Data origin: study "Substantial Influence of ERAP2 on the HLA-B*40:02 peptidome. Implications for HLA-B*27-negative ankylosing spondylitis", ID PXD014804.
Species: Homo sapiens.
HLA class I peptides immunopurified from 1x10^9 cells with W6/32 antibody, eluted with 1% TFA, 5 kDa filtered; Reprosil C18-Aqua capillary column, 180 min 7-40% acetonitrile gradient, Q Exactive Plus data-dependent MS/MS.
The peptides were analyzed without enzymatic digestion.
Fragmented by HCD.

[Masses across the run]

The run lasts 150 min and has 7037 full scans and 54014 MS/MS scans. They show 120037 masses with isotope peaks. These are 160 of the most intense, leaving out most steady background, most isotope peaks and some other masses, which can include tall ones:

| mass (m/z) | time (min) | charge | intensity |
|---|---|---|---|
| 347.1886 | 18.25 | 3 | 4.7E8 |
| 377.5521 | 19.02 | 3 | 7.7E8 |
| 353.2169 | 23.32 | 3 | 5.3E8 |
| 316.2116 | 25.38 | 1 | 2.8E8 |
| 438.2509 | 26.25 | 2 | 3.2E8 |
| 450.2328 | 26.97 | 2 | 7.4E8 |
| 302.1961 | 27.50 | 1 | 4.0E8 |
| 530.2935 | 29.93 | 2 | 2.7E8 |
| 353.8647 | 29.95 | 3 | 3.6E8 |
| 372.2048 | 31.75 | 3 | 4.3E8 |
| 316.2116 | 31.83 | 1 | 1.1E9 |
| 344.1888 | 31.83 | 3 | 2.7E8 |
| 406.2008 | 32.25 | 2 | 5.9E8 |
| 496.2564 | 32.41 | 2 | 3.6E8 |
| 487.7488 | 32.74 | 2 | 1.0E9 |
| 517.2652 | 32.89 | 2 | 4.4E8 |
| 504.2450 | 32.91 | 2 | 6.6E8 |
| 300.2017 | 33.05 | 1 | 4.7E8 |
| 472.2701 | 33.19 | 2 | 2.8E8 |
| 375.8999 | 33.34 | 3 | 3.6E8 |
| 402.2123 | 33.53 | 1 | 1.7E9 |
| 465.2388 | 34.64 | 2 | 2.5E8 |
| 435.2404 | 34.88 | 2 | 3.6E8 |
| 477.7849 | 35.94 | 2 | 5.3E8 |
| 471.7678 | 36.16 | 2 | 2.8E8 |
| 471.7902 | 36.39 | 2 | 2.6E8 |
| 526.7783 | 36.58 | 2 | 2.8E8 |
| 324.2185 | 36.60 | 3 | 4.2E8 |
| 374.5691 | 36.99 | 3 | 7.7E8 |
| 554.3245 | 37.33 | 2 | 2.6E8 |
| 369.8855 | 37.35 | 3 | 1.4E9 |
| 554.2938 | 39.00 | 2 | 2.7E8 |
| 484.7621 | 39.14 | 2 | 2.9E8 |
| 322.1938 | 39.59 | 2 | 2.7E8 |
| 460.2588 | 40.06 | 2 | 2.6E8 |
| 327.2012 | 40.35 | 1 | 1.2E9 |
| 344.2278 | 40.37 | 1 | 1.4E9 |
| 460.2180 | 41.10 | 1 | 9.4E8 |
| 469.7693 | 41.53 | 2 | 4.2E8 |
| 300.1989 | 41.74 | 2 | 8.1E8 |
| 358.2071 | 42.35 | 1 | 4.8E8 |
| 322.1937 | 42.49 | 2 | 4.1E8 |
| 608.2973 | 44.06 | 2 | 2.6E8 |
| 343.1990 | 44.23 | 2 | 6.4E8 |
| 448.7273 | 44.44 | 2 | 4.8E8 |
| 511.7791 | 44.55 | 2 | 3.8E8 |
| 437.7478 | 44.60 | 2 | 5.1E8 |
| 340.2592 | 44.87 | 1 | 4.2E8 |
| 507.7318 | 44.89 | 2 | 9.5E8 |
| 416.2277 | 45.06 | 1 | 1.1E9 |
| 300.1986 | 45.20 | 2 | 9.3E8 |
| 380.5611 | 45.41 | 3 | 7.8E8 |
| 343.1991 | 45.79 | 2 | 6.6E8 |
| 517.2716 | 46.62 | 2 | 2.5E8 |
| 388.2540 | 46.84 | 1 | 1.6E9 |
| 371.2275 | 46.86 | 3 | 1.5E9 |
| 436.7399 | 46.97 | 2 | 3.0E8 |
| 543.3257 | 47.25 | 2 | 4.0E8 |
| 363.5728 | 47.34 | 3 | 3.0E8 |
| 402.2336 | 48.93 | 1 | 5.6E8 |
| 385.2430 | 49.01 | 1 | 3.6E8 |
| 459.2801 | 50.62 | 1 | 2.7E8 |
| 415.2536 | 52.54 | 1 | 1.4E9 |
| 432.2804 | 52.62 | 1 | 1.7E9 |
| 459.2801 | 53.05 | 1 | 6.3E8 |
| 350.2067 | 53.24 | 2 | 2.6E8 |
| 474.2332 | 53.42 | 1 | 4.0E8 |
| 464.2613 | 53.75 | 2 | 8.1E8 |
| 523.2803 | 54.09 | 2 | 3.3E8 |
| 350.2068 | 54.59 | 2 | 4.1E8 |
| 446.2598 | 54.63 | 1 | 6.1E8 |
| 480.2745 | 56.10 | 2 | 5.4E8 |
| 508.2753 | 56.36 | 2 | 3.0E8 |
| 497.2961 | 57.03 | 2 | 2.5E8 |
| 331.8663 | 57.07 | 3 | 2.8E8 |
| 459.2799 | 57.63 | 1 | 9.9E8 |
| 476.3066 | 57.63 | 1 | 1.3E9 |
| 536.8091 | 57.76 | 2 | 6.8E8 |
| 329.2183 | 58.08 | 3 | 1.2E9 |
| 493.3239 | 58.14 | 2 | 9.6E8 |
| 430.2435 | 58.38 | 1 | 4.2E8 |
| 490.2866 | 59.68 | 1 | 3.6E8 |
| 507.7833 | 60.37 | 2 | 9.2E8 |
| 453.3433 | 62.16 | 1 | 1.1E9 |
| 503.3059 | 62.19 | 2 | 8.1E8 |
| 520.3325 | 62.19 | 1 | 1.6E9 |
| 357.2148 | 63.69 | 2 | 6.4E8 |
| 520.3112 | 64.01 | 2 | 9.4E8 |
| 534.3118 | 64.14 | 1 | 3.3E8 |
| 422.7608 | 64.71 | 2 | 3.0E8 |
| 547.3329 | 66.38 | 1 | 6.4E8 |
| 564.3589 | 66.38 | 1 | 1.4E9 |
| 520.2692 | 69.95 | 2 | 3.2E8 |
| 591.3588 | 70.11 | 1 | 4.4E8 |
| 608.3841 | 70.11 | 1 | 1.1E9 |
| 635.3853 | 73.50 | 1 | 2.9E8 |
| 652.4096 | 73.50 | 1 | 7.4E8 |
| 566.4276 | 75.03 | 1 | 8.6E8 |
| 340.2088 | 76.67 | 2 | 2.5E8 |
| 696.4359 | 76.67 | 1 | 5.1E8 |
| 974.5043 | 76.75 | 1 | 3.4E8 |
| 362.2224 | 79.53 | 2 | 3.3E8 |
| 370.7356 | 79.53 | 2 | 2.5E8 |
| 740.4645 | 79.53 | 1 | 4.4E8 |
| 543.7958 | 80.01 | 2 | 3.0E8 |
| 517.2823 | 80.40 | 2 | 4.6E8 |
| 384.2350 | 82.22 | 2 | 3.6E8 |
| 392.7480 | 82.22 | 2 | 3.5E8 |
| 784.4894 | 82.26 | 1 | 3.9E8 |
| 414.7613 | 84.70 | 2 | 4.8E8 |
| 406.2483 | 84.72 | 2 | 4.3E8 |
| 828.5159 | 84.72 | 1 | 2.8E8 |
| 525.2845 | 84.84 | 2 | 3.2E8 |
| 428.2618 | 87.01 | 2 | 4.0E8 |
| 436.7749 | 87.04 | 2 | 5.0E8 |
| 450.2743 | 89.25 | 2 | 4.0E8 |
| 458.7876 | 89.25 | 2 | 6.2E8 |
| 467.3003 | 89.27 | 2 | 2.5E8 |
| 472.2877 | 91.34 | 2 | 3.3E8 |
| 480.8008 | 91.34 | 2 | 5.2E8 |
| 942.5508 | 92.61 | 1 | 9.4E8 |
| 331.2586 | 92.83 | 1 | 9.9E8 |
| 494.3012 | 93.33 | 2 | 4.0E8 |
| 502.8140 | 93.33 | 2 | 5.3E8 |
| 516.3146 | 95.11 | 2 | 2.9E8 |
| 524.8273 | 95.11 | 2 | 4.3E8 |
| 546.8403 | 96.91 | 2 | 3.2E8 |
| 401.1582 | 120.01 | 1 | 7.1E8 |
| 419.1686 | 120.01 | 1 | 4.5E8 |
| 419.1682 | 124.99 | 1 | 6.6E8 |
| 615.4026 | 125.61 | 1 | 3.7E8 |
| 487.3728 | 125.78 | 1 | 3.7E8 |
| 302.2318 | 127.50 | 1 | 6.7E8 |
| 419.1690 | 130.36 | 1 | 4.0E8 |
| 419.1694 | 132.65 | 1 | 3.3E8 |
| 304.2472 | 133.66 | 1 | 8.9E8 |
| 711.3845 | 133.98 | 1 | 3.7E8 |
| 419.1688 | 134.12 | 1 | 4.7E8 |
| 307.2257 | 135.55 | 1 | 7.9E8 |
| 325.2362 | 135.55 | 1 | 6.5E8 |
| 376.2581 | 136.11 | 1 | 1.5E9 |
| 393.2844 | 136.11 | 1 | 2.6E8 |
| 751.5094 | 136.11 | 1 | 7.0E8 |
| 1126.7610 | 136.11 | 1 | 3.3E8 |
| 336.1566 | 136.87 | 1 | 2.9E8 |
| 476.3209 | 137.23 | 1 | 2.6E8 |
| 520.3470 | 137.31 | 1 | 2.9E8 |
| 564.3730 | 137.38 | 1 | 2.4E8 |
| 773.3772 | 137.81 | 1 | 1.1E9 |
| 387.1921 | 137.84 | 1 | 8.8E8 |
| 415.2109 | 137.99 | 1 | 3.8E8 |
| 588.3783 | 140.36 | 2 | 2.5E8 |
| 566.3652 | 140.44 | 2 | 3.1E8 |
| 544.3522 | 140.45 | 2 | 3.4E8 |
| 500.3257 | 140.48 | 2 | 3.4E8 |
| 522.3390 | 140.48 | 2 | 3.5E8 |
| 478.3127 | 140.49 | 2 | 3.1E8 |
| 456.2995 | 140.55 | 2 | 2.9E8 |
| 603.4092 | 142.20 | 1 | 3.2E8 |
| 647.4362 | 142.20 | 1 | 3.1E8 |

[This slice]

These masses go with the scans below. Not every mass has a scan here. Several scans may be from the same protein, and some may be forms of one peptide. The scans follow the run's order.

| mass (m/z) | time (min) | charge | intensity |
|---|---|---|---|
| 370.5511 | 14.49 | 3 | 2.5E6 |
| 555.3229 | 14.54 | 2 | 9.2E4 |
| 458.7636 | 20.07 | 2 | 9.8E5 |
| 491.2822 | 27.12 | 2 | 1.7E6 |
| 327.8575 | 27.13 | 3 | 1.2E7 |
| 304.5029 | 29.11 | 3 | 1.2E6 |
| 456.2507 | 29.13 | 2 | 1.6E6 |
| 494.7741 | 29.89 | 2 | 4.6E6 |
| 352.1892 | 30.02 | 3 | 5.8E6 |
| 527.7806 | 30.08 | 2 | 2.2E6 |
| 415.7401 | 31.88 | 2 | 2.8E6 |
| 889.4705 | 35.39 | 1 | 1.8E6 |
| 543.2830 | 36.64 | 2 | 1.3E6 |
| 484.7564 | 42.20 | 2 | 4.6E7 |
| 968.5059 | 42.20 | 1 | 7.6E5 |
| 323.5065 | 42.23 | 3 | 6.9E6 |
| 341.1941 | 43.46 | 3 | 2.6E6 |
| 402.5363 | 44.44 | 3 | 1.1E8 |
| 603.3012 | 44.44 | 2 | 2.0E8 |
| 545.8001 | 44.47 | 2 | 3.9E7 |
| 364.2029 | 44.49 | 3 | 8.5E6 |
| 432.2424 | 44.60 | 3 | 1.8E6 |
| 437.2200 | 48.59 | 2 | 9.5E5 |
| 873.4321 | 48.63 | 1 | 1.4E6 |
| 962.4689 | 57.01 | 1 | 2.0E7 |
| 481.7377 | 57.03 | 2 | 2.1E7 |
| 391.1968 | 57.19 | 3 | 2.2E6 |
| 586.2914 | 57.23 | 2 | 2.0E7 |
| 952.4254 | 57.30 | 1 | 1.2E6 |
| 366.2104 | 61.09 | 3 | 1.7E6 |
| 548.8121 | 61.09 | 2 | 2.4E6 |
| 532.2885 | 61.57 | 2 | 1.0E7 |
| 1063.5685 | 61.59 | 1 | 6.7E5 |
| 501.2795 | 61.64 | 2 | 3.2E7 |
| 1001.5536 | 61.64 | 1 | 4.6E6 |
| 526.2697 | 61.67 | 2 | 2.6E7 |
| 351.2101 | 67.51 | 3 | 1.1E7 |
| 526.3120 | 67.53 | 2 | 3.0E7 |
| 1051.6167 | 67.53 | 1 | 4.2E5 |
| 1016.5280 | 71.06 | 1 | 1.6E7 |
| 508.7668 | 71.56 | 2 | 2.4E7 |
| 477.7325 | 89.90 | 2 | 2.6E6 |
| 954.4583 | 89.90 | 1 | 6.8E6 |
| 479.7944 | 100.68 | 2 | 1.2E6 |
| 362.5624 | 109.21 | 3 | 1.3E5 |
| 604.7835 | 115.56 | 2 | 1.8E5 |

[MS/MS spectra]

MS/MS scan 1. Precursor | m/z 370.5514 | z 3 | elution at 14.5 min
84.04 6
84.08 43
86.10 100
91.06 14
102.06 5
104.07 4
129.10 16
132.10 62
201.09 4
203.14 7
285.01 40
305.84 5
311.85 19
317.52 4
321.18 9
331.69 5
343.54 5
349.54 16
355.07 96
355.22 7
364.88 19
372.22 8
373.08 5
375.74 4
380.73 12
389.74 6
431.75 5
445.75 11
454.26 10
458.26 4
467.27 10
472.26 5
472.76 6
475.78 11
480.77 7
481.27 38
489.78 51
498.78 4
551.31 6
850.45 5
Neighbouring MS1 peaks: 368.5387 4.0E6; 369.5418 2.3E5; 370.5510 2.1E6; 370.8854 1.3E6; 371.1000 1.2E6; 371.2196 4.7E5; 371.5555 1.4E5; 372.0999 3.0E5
Annotation:
- 132.10: y1 +L
- 203.14: y2 +A
- 551.31: b4
- 389.74: b6²⁺ +KV
- 454.26: b7²⁺ +E
- 489.78: b8²⁺ +A
- 331.69: b5-NH3²⁺
- 380.73: b6-H2O²⁺
- 445.75: b7-NH3²⁺
- 480.77: b8-H2O²⁺
- 481.27: b8-NH3²⁺
- 364.88: parent-NH3³⁺
- 201.09: internal EA
- 84.04: Imm-E-H2O
- 84.08: Imm-K-NH3
- 86.10: Imm-L/I
- 102.06: Imm-E
Candidate peptides: {"KERHKVEAL": "very strong"}

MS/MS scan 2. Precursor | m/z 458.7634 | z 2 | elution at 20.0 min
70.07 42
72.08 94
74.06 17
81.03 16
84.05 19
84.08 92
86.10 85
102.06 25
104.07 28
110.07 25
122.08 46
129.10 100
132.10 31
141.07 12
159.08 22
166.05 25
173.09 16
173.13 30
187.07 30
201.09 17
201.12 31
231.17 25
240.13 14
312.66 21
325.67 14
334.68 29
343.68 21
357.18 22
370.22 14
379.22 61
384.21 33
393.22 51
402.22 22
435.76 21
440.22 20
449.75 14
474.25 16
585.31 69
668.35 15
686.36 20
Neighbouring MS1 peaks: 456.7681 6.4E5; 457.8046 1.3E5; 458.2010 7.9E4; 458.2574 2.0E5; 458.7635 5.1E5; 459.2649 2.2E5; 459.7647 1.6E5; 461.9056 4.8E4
Annotation:
- 132.10: y1 +I
- 231.17: y2 +V
- 585.31: b5
- 686.36: b6 +T
- 343.68: b6²⁺
- 393.22: b7²⁺ +V
- 668.35: b6-H2O
- 334.68: b6-H2O²⁺
- 384.21: b7-H2O²⁺
- 72.08: Imm-V
- 74.06: Imm-T
- 84.05: Imm-E-H2O
- 84.08: Imm-K-NH3
- 86.10: Imm-L/I
- 102.06: Imm-E
Candidate peptides: {"RENGKTVI": "weak"}

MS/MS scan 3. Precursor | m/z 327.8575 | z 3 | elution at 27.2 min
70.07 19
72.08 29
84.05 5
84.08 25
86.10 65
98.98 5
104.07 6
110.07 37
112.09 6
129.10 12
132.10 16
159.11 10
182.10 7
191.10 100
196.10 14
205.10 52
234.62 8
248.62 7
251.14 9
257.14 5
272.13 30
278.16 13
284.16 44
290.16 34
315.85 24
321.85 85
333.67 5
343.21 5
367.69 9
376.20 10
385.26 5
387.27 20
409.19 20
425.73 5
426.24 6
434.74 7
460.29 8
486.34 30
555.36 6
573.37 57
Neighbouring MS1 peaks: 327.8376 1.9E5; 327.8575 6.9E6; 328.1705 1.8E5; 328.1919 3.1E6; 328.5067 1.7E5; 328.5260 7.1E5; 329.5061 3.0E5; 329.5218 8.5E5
Annotation:
- 132.10: y1 +L
- 387.27: y3 +RV
- 486.34: y4 +V
- 573.37: y5 +S
- 272.13: b2 +RD
- 409.19: b3 +H
- 205.10: b3²⁺
- 248.62: b4²⁺ +S
- 376.20: b6²⁺ +VR
- 425.73: b7²⁺ +V
- 555.36: y5-H2O
- 196.10: b3-H2O²⁺
- 367.69: b6-NH3²⁺
- 321.85: parent-H2O³⁺
- 343.21: internal SVR
- 72.08: Imm-V
- 86.10: Imm-L/I
- 110.07: Imm-H
- 112.09: Imm-R-NH3
- 426.24: b7²⁺ isotope
Candidate peptides: {"RDHSVRVL": "very strong"}

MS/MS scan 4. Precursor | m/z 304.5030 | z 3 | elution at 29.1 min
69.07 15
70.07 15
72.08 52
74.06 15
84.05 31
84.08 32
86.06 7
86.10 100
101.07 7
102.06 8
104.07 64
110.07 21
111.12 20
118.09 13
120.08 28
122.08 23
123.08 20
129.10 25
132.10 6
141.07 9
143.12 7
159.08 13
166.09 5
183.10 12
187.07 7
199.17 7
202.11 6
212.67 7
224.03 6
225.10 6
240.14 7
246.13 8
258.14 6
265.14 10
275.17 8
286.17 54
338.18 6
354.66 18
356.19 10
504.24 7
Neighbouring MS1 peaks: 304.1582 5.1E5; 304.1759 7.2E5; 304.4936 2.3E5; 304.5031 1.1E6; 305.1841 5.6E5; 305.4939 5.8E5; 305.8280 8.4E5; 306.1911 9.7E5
Annotation:
- 132.10: y1 +L
- 356.19: y3 +HS
- 258.14: b2 +KE
- 338.18: y3-H2O
- 240.14: b2-H2O
- 84.05: Imm-E-H2O
- 84.08: Imm-K-NH3
- 86.10: Imm-L/I
- 101.07: Imm-Q
- 102.06: Imm-E
- 110.07: Imm-H
Candidate peptides: {"KEQGIHSL": "strong"}

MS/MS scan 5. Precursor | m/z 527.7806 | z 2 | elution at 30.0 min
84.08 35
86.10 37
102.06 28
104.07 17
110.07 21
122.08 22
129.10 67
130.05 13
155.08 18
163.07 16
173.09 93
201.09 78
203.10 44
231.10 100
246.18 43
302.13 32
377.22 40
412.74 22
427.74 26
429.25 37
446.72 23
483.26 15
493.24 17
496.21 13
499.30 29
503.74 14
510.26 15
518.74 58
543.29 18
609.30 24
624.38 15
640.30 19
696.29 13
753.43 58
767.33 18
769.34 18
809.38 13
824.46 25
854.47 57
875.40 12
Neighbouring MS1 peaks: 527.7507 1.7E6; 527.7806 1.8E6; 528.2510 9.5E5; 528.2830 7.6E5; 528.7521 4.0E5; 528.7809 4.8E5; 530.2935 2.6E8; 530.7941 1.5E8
Annotation:
- 246.18: y2 +KV
- 624.38: y5 +QHI
- 753.43: y6 +E
- 377.22: y6²⁺
- 854.47: y7 +T
- 427.74: y7²⁺
- 201.09: b2 +AE
- 302.13: b3 +T
- 696.29: b6 +EQH
- 809.38: b7 +I
- 483.26: y8-H2O²⁺
- 173.09: a2
- 203.10: internal ET-CO
- 231.10: internal ET
- 496.21: internal TEQH
- 84.08: Imm-K-NH3
- 86.10: Imm-L/I
- 102.06: Imm-E
- 110.07: Imm-H
Candidate peptides: {"AETEQHIKV": "very strong"}

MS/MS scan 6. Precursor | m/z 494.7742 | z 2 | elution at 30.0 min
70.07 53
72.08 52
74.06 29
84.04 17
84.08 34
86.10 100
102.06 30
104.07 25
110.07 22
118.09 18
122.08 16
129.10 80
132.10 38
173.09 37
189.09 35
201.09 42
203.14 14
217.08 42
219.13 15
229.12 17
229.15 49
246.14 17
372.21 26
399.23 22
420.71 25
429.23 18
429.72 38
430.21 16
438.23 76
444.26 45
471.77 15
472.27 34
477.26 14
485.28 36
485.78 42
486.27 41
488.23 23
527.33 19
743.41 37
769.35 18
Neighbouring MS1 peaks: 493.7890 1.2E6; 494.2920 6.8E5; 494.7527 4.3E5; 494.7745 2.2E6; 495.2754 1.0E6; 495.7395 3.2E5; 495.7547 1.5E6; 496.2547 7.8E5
Annotation:
- 132.10: y1 +L
- 246.14: y2 +N
- 399.23: b3 +REL
- 527.33: b4 +K
- 743.41: b6 +TD
- 372.21: b6²⁺
- 429.23: b7²⁺ +N
- 229.12: y2-NH3
- 420.71: b7-NH3²⁺
- 486.27: parent-NH3²⁺
- 74.06: Imm-T
- 84.04: Imm-E-H2O
- 84.08: Imm-K-NH3
- 86.10: Imm-L/I
- 102.06: Imm-E
Candidate peptides: {"RELKTDNL": "very strong"}

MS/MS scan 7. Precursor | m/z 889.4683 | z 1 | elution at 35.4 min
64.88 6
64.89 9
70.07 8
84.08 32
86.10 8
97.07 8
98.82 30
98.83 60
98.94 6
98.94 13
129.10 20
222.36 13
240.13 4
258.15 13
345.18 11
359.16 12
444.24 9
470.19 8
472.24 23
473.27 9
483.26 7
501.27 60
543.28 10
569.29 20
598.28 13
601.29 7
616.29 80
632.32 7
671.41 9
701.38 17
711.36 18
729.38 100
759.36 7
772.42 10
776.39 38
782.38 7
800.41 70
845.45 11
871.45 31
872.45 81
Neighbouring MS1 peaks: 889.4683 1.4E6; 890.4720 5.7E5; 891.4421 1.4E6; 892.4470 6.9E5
Annotation:
- 632.32: y7
- 258.15: b2 +KE
- 345.18: b3 +S
- 501.27: b5 +GV
- 616.29: b6 +D
- 729.38: b7 +I
- 800.41: b8 +A
- 483.26: b5-H2O
- 598.28: b6-H2O
- 711.36: b7-H2O
- 701.38: a7
- 772.42: a8
- 871.45: parent-H2O
- 359.16: internal SGVD
- 84.08: Imm-K-NH3
- 86.10: Imm-L/I
Candidate peptides: {"KESGVDIAA": "strong"}

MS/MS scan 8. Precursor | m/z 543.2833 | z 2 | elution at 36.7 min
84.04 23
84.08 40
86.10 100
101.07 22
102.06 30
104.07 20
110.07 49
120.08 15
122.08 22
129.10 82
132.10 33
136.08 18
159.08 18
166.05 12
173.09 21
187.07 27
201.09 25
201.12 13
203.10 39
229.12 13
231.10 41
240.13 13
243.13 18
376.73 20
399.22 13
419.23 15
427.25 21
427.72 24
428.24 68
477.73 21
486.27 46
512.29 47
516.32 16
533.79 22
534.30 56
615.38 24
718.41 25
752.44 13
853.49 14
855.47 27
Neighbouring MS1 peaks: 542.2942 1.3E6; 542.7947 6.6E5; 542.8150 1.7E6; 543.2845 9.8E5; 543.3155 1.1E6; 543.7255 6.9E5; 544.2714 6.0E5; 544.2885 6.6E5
Annotation:
- 132.10: y1 +L
- 718.41: y6
- 855.47: y7 +H
- 428.24: y7²⁺
- 231.10: b2 +TE
- 477.73: b8²⁺
- 243.13: y2-H2O
- 419.23: y7-H2O²⁺
- 203.10: a2
- 84.04: Imm-E-H2O
- 86.10: Imm-L/I
- 102.06: Imm-E
- 110.07: Imm-H
Candidate peptides: {"TEHSRITEL": "strong"}

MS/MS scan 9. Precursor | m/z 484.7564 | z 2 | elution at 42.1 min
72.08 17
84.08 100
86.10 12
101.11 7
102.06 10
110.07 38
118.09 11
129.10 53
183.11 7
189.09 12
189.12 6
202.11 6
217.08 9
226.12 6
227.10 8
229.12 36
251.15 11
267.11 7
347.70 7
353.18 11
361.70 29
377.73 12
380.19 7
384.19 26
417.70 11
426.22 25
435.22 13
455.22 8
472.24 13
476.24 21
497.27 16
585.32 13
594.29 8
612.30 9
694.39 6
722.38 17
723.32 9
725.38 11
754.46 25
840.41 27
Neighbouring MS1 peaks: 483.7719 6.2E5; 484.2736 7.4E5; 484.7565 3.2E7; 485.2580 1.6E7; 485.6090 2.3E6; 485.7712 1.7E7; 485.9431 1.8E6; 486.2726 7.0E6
Annotation:
- 118.09: y1 +V
- 384.19: y3 +HE
- 497.27: y4 +I
- 612.30: y5 +D
- 725.38: y6 +I
- 840.41: y7 +D
- 472.24: b4
- 585.32: b5 +I
- 722.38: b6 +H
- 361.70: b6²⁺
- 426.22: b7²⁺ +E
- 229.12: y2-H2O
- 594.29: y5-H2O
- 226.12: b2-H2O
- 227.10: b2-NH3
- 455.22: b4-NH3
- 353.18: b6-NH3²⁺
- 417.70: b7-NH3²⁺
- 101.11: a1
- 476.24: parent-NH3²⁺
- 251.15: internal IH
- 267.11: internal HE
- 380.19: internal IHE
- 72.08: Imm-V
- 84.08: Imm-K-NH3
- 86.10: Imm-L/I
- 102.06: Imm-E
- 110.07: Imm-H
Candidate peptides: {"KDIDIHEV": "very strong"}

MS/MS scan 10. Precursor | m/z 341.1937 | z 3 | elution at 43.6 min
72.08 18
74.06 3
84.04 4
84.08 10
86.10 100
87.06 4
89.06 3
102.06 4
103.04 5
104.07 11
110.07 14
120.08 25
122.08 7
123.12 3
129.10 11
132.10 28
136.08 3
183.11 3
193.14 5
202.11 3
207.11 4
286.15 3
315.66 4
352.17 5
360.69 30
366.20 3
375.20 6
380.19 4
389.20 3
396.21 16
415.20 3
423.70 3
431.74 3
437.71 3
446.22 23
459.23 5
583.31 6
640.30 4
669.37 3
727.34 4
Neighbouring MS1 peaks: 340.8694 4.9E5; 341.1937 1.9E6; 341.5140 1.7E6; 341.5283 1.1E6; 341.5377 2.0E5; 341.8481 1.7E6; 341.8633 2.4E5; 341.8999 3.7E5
Annotation:
- 132.10: y1 +L
- 583.31: b5
- 360.69: b6²⁺ +H
- 396.21: b7²⁺ +A
- 352.17: b6-NH3²⁺
- 72.08: Imm-V
- 84.04: Imm-E-H2O
- 84.08: Imm-K-NH3
- 86.10: Imm-L/I
- 102.06: Imm-E
- 110.07: Imm-H
Candidate peptides: {"KDLPEHAVL": "strong"}

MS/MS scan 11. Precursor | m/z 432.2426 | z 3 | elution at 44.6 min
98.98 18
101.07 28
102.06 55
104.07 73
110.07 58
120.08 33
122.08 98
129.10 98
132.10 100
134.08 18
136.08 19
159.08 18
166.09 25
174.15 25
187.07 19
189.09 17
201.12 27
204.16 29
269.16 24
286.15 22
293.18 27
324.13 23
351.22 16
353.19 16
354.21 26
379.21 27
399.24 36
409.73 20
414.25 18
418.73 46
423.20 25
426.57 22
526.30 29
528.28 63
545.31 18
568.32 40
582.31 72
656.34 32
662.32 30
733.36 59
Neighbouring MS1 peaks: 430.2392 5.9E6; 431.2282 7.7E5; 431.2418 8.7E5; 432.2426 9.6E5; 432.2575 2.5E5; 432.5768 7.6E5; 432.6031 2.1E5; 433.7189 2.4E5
Annotation:
- 132.10: y1 +L
- 269.16: y2 +H
- 526.30: y4 +KE
- 286.15: b2 +RE
- 399.24: b3 +I
- 528.28: b4 +E
- 656.34: b5 +Q
- 582.31: b9²⁺
- 426.57: parent-NH3³⁺
- 101.07: Imm-Q
- 102.06: Imm-E
- 110.07: Imm-H
Candidate peptides: {"REIEQLKEHL": "very strong"}

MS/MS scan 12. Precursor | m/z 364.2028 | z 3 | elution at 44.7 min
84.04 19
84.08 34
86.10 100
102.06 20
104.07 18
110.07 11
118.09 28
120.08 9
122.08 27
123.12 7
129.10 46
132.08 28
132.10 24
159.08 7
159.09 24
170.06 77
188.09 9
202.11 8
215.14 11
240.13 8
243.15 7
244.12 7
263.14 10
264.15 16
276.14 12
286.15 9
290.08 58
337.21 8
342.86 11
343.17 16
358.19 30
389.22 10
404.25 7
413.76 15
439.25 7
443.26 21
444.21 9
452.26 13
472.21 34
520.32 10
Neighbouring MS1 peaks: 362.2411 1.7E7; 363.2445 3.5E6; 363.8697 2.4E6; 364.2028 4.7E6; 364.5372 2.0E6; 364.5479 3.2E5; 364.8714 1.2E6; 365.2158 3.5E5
Annotation:
- 132.10: y1 +L
- 520.32: y4 +M[Oxidation]KL
- 286.15: b2 +RE
- 343.17: b3 +G
- 472.21: b4 +E
- 389.22: internal M[Oxidation]KL
- 84.04: Imm-E-H2O
- 84.08: Imm-K-NH3
- 86.10: Imm-L/I
- 102.06: Imm-E
Candidate peptides: {"REGEVM[Oxidation]KLL": "very strong"}

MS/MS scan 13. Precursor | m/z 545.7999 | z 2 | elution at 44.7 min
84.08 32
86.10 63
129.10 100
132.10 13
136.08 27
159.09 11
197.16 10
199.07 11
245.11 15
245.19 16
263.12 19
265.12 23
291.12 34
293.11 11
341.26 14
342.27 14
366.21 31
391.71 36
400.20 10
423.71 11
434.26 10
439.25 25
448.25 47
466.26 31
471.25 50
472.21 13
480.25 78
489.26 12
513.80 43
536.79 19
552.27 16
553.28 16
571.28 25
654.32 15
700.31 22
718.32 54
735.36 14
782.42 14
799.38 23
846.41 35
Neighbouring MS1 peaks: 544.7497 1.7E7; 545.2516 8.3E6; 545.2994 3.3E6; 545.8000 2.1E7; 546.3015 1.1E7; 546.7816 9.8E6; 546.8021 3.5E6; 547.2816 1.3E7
Annotation:
- 132.10: y1 +L
- 245.19: y2 +L
- 472.21: b4
- 571.28: b5 +V
- 718.32: b6 +M[Oxidation]
- 846.41: b7 +K
- 423.71: b7²⁺
- 480.25: b8²⁺ +L
- 553.28: b5-H2O
- 654.32: b6-CH4SO
- 700.31: b6-H2O
- 782.42: b7-CH4SO
- 471.25: b8-H2O²⁺
- 513.80: parent-CH4SO²⁺
- 536.79: parent-H2O²⁺
- 84.08: Imm-K-NH3
- 86.10: Imm-L/I
Candidate peptides: {"REGEVM[Oxidation]KLL": "very strong"}

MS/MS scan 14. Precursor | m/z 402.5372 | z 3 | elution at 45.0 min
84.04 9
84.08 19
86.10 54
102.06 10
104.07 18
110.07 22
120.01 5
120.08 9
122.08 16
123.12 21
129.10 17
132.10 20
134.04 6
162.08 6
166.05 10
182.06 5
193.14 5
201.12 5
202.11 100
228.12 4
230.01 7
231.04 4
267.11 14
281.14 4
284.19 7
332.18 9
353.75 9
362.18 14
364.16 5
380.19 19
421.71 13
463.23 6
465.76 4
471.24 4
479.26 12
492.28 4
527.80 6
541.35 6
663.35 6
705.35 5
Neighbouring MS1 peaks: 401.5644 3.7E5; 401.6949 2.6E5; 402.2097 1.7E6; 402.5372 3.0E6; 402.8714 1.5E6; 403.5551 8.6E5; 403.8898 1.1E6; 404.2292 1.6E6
Annotation:
- 166.05: y1 +M[Oxidation]
- 267.11: b2 +HE
- 380.19: b3 +L
- 479.26: b4 +V
- 705.35: b6 +PE
- 421.71: b7²⁺ +H
- 471.24: b8²⁺ +V
- 201.12: y2-CH4SO
- 663.35: y6-CH4SO
- 362.18: b3-H2O
- 364.16: internal PEH
- 463.23: internal VPEH
- 84.04: Imm-E-H2O
- 86.10: Imm-L/I
- 102.06: Imm-E
- 110.07: Imm-H
Candidate peptides: {"HELVPEHVVM[Oxidation]": "very strong"}

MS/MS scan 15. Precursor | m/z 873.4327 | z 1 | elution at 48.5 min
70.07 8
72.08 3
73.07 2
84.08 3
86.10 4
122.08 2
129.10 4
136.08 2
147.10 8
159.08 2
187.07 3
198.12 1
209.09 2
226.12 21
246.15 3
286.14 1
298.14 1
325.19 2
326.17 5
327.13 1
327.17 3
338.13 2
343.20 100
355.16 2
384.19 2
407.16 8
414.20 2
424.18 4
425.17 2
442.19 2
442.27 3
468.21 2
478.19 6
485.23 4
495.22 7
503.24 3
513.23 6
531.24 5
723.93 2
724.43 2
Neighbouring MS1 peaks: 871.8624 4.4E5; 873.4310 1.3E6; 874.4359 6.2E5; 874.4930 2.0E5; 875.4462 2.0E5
Annotation:
- 246.15: y2 +QV
- 343.20: y3 +P
- 442.27: y4 +V
- 187.07: b2 +GE
- 531.24: b6
- 325.19: y3-H2O
- 327.13: b4-H2O
- 513.23: b6-H2O
- 159.08: a2
- 503.24: a6
- 198.12: internal PQ-CO
- 226.12: internal PQ
- 70.07: Imm-P
- 72.08: Imm-V
Candidate peptides: {"GESASVPQV": "strong"}

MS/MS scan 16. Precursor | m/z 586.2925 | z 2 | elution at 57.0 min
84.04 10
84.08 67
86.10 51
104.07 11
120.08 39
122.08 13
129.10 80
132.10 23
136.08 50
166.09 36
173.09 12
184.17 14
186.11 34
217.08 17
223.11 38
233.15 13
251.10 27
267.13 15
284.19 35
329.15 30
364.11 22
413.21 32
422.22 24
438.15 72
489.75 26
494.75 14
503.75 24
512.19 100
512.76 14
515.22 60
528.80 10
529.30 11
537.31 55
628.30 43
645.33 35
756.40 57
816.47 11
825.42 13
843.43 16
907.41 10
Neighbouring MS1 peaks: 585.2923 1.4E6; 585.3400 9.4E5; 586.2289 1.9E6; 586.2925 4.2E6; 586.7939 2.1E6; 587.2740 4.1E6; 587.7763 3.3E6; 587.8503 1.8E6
Annotation:
- 166.09: y1 +F
- 329.15: y2 +Y
- 515.22: b4
- 628.30: b5 +I
- 756.40: b6 +K
- 843.43: b7 +S
- 422.22: b7²⁺
- 503.75: b8²⁺ +Y
- 825.42: b7-H2O
- 413.21: b7-H2O²⁺
- 494.75: b8-H2O²⁺
- 84.04: Imm-E-H2O
- 84.08: Imm-K-NH3
- 86.10: Imm-L/I
- 120.08: Imm-F
- 136.08: Imm-Y
Candidate peptides: {"RENDIKSYF": "very strong"}

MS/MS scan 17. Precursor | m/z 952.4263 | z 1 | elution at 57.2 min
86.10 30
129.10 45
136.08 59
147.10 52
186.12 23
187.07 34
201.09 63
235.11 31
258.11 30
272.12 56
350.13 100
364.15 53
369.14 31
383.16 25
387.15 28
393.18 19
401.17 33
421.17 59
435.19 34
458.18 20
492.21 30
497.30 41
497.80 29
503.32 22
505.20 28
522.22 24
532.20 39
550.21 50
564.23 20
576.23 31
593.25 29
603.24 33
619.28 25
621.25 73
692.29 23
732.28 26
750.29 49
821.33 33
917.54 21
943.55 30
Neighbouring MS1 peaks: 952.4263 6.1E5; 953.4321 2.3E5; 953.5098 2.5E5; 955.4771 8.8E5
Annotation:
- 187.07: b2 +GE
- 350.13: b3 +Y
- 421.17: b4 +A
- 550.21: b5 +E
- 621.25: b6 +A
- 750.29: b7 +E
- 821.33: b8 +A
- 603.24: b6-H2O
- 732.28: b7-H2O
- 393.18: a4
- 522.22: a5
- 593.25: a6
- 272.12: internal AEA
- 364.15: internal EYA
- 401.17: internal AEAE
- 435.19: internal YAEA
- 86.10: Imm-L/I
- 136.08: Imm-Y
Candidate peptides: {"GEYAEAEAL": "very strong"}

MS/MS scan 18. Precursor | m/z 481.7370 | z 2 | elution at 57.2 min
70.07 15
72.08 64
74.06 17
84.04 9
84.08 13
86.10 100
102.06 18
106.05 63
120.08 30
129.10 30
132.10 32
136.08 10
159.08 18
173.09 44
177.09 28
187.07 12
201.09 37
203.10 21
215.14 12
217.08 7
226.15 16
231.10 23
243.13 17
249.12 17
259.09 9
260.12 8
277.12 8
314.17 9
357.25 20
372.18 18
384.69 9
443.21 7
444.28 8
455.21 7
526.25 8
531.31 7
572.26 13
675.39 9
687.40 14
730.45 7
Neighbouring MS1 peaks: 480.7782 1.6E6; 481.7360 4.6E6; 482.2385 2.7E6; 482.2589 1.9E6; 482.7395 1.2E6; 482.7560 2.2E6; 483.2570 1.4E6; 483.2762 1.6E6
Annotation:
- 106.05: y1 +S
- 177.09: y2 +A
- 201.09: b2 +AE
- 314.17: b3 +I
- 443.21: b4 +E
- 572.26: b5 +E
- 159.08: y2-H2O
- 260.12: y3-H2O
- 173.09: a2
- 215.14: internal LT
- 231.10: internal EE-CO
- 243.13: internal EI
- 259.09: internal EE
- 372.18: internal EIE
- 74.06: Imm-T
- 84.04: Imm-E-H2O
- 86.10: Imm-L/I
- 102.06: Imm-E
Candidate peptides: {"AEIEELTAS": "strong"}

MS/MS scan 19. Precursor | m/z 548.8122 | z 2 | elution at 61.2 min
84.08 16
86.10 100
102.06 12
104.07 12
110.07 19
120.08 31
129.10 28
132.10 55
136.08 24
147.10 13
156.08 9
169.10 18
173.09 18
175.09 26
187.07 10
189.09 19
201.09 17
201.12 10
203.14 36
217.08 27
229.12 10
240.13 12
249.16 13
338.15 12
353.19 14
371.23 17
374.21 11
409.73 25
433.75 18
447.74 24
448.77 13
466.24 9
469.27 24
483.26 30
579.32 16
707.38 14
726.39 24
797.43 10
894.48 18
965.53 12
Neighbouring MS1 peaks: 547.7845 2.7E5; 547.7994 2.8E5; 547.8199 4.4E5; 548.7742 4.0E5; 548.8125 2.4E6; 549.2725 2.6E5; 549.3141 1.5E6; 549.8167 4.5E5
Annotation:
- 132.10: y1 +L
- 203.14: y2 +A
- 371.23: y4 +PA
- 448.77: y8²⁺
- 201.09: b2 +AE
- 338.15: b3 +H
- 466.24: b4 +K
- 579.32: b5 +I
- 726.39: b6 +F
- 894.48: b8 +PA
- 447.74: b8²⁺
- 965.53: b9 +A
- 483.26: b9²⁺
- 173.09: a2
- 169.10: internal PA
- 240.13: internal PAA
- 84.08: Imm-K-NH3
- 86.10: Imm-L/I
- 102.06: Imm-E
- 110.07: Imm-H
- 120.08: Imm-F
Candidate peptides: {"AEHKIFPAAL": "very strong"}

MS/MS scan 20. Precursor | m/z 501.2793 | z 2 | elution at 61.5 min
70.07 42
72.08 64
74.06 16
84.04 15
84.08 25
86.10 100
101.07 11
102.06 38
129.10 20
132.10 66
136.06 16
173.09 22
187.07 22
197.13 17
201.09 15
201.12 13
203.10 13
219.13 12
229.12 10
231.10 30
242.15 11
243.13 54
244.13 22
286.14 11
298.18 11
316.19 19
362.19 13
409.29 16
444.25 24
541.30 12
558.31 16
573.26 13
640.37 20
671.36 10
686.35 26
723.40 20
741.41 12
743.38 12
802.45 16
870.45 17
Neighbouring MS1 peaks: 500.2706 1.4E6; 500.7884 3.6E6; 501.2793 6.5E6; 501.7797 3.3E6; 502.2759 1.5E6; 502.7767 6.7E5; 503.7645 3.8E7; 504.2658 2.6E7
Annotation:
- 132.10: y1 +L
- 362.19: y3 +TE
- 558.31: y5 +PV
- 244.13: b2 +KD
- 444.25: b4 +SI
- 541.30: b5 +P
- 640.37: b6 +V
- 741.41: b7 +T
- 870.45: b8 +E
- 243.13: y2-H2O
- 723.40: b7-H2O
- 197.13: internal PV
- 201.12: internal SI
- 203.10: internal TE-CO
- 231.10: internal TE
- 298.18: internal SIP
- 70.07: Imm-P
- 72.08: Imm-V
- 74.06: Imm-T
- 84.04: Imm-E-H2O
- 84.08: Imm-K-NH3
- 86.10: Imm-L/I
- 102.06: Imm-E
Candidate peptides: {"KDSIPVTEL": "very strong"}

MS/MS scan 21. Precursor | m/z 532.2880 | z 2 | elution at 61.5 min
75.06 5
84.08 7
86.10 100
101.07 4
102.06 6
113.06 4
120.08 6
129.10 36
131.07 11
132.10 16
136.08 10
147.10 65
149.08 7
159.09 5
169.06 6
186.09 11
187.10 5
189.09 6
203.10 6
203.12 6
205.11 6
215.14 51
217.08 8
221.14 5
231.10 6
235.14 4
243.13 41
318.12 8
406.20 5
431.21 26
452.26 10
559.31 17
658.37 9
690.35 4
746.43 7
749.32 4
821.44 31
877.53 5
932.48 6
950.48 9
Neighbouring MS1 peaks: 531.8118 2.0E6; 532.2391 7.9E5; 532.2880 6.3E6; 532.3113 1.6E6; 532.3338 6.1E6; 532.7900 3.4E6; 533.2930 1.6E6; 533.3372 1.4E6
Annotation:
- 132.10: y1 +L
- 431.21: y4 +PSD
- 559.31: y5 +K
- 658.37: y6 +V
- 821.44: y7 +Y
- 950.48: y8 +E
- 243.13: b2 +IE
- 406.20: b3 +Y
- 932.48: b8
- 215.14: a2
- 84.08: Imm-K-NH3
- 86.10: Imm-L/I
- 102.06: Imm-E
- 136.08: Imm-Y
Candidate peptides: {"IEYVKPSDL": "very strong"}

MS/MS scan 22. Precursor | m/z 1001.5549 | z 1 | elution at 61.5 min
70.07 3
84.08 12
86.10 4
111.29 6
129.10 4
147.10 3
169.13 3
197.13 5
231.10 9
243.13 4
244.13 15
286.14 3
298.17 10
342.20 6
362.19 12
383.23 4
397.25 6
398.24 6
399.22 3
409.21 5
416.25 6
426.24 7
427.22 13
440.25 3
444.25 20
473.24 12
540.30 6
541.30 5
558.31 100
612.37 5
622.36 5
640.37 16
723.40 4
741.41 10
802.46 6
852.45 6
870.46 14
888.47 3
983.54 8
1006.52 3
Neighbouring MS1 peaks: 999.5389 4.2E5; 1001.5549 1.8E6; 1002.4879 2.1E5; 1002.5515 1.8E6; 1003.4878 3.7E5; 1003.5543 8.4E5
Same neutral mass as scan 20, at another charge and at about the same time. Shared peaks include that scan's b2, b4, b5, b6, b7, b8, y3 and y5.
Annotation:
- 362.19: y3 +TEL
- 558.31: y5 +PV
- 244.13: b2 +KD
- 444.25: b4 +SI
- 541.30: b5 +P
- 640.37: b6 +V
- 741.41: b7 +T
- 870.46: b8 +E
- 243.13: y2-H2O
- 540.30: y5-H2O
- 426.24: b4-H2O
- 427.22: b4-NH3
- 622.36: b6-H2O
- 723.40: b7-H2O
- 852.45: b8-H2O
- 416.25: a4
- 612.37: a6
- 983.54: parent-H2O
- 169.13: internal PV-CO
- 197.13: internal PV
- 231.10: internal TE
- 298.17: internal SIP
- 397.25: internal SIPV
- 70.07: Imm-P
- 84.08: Imm-K-NH3
- 86.10: Imm-L/I
Candidate peptides: {"KDSIPVTEL": "very strong"}

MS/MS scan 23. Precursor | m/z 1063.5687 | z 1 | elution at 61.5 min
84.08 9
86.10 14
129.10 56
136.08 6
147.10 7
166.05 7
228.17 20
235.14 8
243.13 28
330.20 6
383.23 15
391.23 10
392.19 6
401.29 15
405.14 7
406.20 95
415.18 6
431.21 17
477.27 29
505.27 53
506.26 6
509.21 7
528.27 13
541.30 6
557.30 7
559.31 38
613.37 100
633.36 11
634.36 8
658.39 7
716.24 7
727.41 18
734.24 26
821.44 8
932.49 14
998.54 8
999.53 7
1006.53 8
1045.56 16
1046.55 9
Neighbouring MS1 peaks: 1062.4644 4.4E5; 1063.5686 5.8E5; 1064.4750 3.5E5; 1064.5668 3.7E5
Same neutral mass as scan 21, at another charge and at about the same time. Shared peaks include that scan's b2, b3, y4, y5 and y7.
Annotation:
- 431.21: y4
- 559.31: y5 +K
- 821.44: y7 +YV
- 243.13: b2 +IE
- 406.20: b3 +Y
- 505.27: b4 +V
- 633.36: b5 +K
- 541.30: y5-H2O
- 477.27: a4
- 1045.56: parent-H2O
- 1046.55: parent-NH3
- 228.17: internal VK
- 391.23: internal YVK
- 84.08: Imm-K-NH3
- 86.10: Imm-L/I
- 136.08: Imm-Y
Candidate peptides: {"IEYVKPSDL": "very strong"}

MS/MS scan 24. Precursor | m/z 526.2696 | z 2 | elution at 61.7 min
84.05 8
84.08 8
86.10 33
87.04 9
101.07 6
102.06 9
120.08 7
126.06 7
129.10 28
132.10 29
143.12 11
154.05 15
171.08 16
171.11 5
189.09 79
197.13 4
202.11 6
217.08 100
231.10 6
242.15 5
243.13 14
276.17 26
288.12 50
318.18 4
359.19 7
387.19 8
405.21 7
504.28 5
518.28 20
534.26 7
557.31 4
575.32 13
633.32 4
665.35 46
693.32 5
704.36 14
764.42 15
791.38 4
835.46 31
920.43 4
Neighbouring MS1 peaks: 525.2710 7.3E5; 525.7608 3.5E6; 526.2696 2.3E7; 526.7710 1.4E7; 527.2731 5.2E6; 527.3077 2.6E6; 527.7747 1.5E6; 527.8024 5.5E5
Annotation:
- 132.10: y1 +L
- 518.28: y4 +KEE
- 665.35: y5 +F
- 764.42: y6 +V
- 835.46: y7 +A
- 217.08: b2 +SE
- 288.12: b3 +A
- 387.19: b4 +V
- 534.26: b5 +F
- 920.43: b8 +KEE
- 243.13: y2-H2O
- 189.09: a2
- 359.19: a4
- 143.12: internal AV-CO
- 171.11: internal AV
- 276.17: internal FK
- 318.18: internal AVF
- 405.21: internal FKE
- 504.28: internal VFKE
- 84.05: Imm-E-H2O
- 84.08: Imm-K-NH3
- 86.10: Imm-L/I
- 102.06: Imm-E
- 120.08: Imm-F
Candidate peptides: {"SEAVFKEEL": "very strong"}

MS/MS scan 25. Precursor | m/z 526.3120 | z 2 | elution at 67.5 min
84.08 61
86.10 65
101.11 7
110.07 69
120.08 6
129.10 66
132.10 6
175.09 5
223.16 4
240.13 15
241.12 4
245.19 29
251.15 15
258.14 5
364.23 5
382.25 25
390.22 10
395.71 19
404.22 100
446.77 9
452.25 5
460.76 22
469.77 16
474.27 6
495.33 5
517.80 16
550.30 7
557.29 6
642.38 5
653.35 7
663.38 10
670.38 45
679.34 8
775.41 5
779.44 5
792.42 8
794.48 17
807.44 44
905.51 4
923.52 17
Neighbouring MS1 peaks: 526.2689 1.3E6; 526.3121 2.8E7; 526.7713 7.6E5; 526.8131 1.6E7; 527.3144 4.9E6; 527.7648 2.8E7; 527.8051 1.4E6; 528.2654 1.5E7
Annotation:
- 132.10: y1 +I
- 245.19: y2 +L
- 382.25: y3 +H
- 495.33: y4 +I
- 794.48: y7 +GEI
- 923.52: y8 +E
- 258.14: b2 +KE
- 557.29: b5 +GEI
- 670.38: b6 +I
- 807.44: b7 +H
- 404.22: b7²⁺
- 460.76: b8²⁺ +L
- 364.23: y3-H2O
- 905.51: y8-H2O
- 240.13: b2-H2O
- 241.12: b2-NH3
- 653.35: b6-NH3
- 395.71: b7-NH3²⁺
- 452.25: b8-NH3²⁺
- 101.11: a1
- 642.38: a6
- 779.44: a7
- 517.80: parent-NH3²⁺
- 223.16: internal IH-CO
- 251.15: internal IH
- 84.08: Imm-K-NH3
- 86.10: Imm-L/I
- 110.07: Imm-H
Candidate peptides: {"KEGEIIHLI": "very strong"}

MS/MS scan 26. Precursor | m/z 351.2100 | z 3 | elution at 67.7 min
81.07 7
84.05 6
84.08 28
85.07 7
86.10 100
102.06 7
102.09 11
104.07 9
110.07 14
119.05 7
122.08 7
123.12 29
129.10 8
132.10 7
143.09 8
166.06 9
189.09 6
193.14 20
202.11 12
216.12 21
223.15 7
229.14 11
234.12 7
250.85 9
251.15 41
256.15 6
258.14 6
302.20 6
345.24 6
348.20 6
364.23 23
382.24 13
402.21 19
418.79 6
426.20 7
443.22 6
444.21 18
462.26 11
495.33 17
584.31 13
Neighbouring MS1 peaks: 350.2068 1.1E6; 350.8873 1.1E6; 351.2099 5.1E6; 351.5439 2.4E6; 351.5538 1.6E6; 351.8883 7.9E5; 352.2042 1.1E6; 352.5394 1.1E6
Same neutral mass as scan 25, in a different charge state and at about the same time. The peaks in common include scan 25's b2, y1, y3 and y4.
Annotation:
- 132.10: y1 +I
- 382.24: y3 +HL
- 495.33: y4 +I
- 258.14: b2 +KE
- 444.21: b4 +GE
- 364.23: y3-H2O
- 426.20: b4-H2O
- 84.05: Imm-E-H2O
- 84.08: Imm-K-NH3
- 86.10: Imm-L/I
- 102.06: Imm-E
- 110.07: Imm-H
Candidate peptides: {"KEGEIIHLI": "strong"}

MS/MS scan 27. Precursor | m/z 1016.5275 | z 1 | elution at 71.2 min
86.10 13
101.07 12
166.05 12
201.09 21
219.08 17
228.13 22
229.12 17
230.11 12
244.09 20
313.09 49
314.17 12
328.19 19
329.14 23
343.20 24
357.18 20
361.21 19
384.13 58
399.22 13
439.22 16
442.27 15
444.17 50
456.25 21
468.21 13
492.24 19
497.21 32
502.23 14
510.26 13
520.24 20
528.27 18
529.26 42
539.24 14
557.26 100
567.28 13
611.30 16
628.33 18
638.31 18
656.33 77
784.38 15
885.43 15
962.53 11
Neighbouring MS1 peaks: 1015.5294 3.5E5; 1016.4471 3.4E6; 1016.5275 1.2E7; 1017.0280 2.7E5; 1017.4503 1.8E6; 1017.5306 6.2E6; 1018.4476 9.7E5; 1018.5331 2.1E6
Annotation:
- 361.21: y3 +QTL
- 201.09: b2 +AE
- 329.14: b3 +Q
- 444.17: b4 +D
- 557.26: b5 +L
- 656.33: b6 +V
- 784.38: b7 +Q
- 885.43: b8 +T
- 343.20: y3-H2O
- 442.27: y4-H2O
- 638.31: b6-H2O
- 529.26: a5
- 628.33: a6
- 328.19: internal DLV
- 357.18: internal QDL
- 456.25: internal QDLV
- 86.10: Imm-L/I
- 101.07: Imm-Q
Candidate peptides: {"AEQDLVQTL": "very strong"}

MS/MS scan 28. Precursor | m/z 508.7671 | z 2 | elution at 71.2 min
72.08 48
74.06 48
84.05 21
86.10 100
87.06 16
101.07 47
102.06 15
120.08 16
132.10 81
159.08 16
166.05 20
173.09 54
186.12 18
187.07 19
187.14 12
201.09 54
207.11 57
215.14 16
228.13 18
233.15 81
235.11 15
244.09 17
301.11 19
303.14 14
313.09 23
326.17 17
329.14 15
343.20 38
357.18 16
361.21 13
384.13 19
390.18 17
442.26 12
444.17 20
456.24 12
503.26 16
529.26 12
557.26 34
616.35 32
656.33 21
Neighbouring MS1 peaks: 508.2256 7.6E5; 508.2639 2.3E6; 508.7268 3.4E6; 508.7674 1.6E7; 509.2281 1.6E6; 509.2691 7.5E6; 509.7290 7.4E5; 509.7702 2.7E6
The same neutral mass as scan 27, at another charge and at about the same time. The peaks in common include scan 27's b2, b3, b4, b5, b6 and y3.
Annotation:
- 132.10: y1 +L
- 233.15: y2 +T
- 361.21: y3 +Q
- 201.09: b2 +AE
- 329.14: b3 +Q
- 444.17: b4 +D
- 557.26: b5 +L
- 656.33: b6 +V
- 215.14: y2-H2O
- 343.20: y3-H2O
- 442.26: y4-H2O
- 173.09: a2
- 529.26: a5
- 228.13: internal VQ
- 244.09: internal QD
- 357.18: internal QDL
- 456.24: internal QDLV
- 72.08: Imm-V
- 74.06: Imm-T
- 84.05: Imm-E-H2O
- 86.10: Imm-L/I
- 101.07: Imm-Q
- 102.06: Imm-E
Candidate peptides: {"AEQDLVQTL": "very strong"}
Likely interfering peptide: GENVIISHF, charge 2, m/z 508.26; its peaks: b2 187.07, b3 301.11, y2 303.14, y3 390.18, y4 503.26, y5 616.35

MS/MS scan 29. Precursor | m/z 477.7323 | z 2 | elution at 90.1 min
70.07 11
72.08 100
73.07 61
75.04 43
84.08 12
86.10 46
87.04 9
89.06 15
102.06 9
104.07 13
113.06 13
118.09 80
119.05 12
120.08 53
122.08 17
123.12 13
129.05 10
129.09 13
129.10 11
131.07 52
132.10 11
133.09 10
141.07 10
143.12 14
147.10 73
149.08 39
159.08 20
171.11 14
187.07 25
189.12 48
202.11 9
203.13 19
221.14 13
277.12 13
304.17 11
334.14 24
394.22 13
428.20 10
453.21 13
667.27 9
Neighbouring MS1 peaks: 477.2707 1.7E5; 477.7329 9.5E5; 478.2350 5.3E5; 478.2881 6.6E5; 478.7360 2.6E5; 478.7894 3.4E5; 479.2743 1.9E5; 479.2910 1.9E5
Annotation:
- 118.09: y1 +V
- 189.12: y2 +A
- 187.07: b2 +GE
- 334.14: b3 +F
- 667.27: b6 +EGF
- 171.11: y2-H2O
- 159.08: a2
- 304.17: internal GFV
- 72.08: Imm-V
- 102.06: Imm-E
- 120.08: Imm-F
Candidate peptides: {"GEFEGFVAV": "very strong"}

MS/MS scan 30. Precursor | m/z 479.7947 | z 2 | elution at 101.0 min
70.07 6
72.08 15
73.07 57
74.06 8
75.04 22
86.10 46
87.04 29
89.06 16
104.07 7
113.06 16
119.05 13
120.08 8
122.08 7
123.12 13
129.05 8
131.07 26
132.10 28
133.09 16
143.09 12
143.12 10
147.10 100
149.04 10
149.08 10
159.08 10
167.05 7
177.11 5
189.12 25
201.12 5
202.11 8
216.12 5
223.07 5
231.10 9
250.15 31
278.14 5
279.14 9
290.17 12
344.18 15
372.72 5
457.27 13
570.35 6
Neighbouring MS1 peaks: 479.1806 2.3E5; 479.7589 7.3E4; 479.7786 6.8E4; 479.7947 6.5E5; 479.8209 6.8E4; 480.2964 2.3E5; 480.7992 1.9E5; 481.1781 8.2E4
Annotation: no assignments
Candidate peptides: not identified

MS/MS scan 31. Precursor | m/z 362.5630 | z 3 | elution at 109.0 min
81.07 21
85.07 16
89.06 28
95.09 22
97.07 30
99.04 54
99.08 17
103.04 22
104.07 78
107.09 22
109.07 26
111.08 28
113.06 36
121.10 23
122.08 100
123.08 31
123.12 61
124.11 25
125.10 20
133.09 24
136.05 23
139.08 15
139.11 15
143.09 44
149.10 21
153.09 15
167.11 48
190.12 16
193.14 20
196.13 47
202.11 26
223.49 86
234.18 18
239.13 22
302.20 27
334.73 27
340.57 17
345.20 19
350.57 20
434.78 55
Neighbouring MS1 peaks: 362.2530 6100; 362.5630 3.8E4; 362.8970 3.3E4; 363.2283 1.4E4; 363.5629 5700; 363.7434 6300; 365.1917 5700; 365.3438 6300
Annotation: no assignments
Candidate peptides: unassigned

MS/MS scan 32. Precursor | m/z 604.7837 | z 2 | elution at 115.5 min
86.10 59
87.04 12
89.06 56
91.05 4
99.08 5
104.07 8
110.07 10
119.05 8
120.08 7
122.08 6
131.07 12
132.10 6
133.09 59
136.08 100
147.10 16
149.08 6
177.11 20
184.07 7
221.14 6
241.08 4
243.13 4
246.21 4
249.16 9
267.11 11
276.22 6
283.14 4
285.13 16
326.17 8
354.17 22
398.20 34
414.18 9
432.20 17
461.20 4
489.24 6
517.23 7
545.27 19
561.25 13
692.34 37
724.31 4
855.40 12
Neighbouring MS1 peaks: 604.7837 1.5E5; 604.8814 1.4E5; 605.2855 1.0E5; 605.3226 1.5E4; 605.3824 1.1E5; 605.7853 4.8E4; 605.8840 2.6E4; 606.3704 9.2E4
Annotation:
- 132.10: y1 +L
- 398.20: y3 +HE
- 545.27: y4 +F
- 692.34: y5 +F
- 855.40: y6 +Y
- 241.08: b2 +[Gln->pyro-Glu]-QE
- 354.17: b3 +L
- 517.23: b4 +Y
- 243.13: y2-H2O
- 326.17: a3
- 489.24: a4
- 267.11: internal HE
- 285.13: internal FH
- 414.18: internal FHE
- 432.20: internal FFH
- 561.25: internal FFHE
- 86.10: Imm-L/I
- 110.07: Imm-H
- 120.08: Imm-F
- 136.08: Imm-Y
Candidate peptides: {"[Gln->pyro-Glu]-QELYFFHEL": "very strong"}

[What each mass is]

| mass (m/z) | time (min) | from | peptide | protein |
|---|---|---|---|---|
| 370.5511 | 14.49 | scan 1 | KERHKVEAL | UBN1 |
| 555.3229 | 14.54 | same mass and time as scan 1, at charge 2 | KERHKVEAL | UBN1 |
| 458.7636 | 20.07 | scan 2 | RENGKTVI (uncertain) | PSMA4, if the peptide is right |
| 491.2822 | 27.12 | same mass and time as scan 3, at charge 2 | RDHSVRVL | AUP1 |
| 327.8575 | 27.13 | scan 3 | RDHSVRVL | AUP1 |
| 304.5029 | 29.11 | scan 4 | KEQGIHSL | CLPB |
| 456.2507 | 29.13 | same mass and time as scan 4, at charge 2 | KEQGIHSL | CLPB |
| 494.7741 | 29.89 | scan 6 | RELKTDNL | PTBP3 |
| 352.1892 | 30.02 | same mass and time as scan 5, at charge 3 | AETEQHIKV | ARAP1 |
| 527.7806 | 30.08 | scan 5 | AETEQHIKV | ARAP1 |
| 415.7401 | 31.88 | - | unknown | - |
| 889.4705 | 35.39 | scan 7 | KESGVDIAA | GART |
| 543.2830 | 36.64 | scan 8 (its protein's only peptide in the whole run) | TEHSRITEL | TRMT5 (rests on one peptide) |
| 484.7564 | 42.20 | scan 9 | KDIDIHEV | HNRNPU |
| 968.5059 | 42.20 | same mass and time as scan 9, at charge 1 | KDIDIHEV | HNRNPU |
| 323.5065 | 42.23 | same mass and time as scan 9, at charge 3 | KDIDIHEV | HNRNPU |
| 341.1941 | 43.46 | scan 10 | KDLPEHAVL | HNRNPU |
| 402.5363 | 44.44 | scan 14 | HELVPEHVVM[Oxidation] | POLR2E |
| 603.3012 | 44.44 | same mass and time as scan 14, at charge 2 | HELVPEHVVM[Oxidation] | POLR2E |
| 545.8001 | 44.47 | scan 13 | REGEVM[Oxidation]KLL | CLPB |
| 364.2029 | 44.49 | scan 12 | REGEVM[Oxidation]KLL | CLPB |
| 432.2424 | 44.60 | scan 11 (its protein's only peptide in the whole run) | REIEQLKEHL | TRIOBP (rests on one peptide) |
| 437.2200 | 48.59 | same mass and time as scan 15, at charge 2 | GESASVPQV | RIMBP3 (or a close relative) |
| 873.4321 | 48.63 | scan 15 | GESASVPQV | RIMBP3 (or a close relative) |
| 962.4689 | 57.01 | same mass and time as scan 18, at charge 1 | AEIEELTAS | PRELID3B |
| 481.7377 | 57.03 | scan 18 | AEIEELTAS | PRELID3B |
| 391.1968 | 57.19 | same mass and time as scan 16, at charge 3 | RENDIKSYF | FEN1 |
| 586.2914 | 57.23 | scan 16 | RENDIKSYF | FEN1 |
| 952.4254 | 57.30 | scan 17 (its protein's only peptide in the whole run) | GEYAEAEAL | TTC32 (rests on one peptide) |
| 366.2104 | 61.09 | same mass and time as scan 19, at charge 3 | AEHKIFPAAL | GART |
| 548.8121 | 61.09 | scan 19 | AEHKIFPAAL | GART |
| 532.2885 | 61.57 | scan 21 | IEYVKPSDL | CABLES2 |
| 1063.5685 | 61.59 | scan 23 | IEYVKPSDL | CABLES2 |
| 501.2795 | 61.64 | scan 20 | KDSIPVTEL | POMP |
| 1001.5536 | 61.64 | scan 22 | KDSIPVTEL | POMP |
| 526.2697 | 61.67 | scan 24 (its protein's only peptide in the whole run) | SEAVFKEEL | CEP104 (rests on one peptide) |
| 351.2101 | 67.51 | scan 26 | KEGEIIHLI | CD2AP |
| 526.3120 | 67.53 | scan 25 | KEGEIIHLI | CD2AP |
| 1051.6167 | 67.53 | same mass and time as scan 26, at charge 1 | KEGEIIHLI | CD2AP |
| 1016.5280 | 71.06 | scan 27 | AEQDLVQTL | STK26 |
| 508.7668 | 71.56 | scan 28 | AEQDLVQTL | STK26 |
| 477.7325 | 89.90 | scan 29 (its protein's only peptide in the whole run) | GEFEGFVAV | DPP3 (rests on one peptide) |
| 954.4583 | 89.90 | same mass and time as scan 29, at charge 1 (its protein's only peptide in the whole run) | GEFEGFVAV | DPP3 (rests on one peptide) |
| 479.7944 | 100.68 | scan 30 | unknown | - |
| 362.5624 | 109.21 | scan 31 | unknown | - |
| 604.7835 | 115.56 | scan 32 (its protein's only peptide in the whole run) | [Gln->pyro-Glu]-QELYFFHEL | TARS1 (rests on one peptide) |

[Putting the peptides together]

- Scans 4, 12 and 13: 2 peptides of Mitochondrial disaggregase (CLPB, Q9H078). These scans cover residues 207-214 and 307-315 of its 707 residues.
- Scans 7 and 19: 2 peptides of Trifunctional purine biosynthetic protein adenosine-3 (GART, P22102). These scans cover residues 438-446 and 979-988 of its 1010 residues.
- Scans 9 and 10: 2 peptides of Heterogeneous nuclear ribonucleoprotein U (HNRNPU, Q00839). These scans cover residues 352-359 and 626-634 of its 825 residues.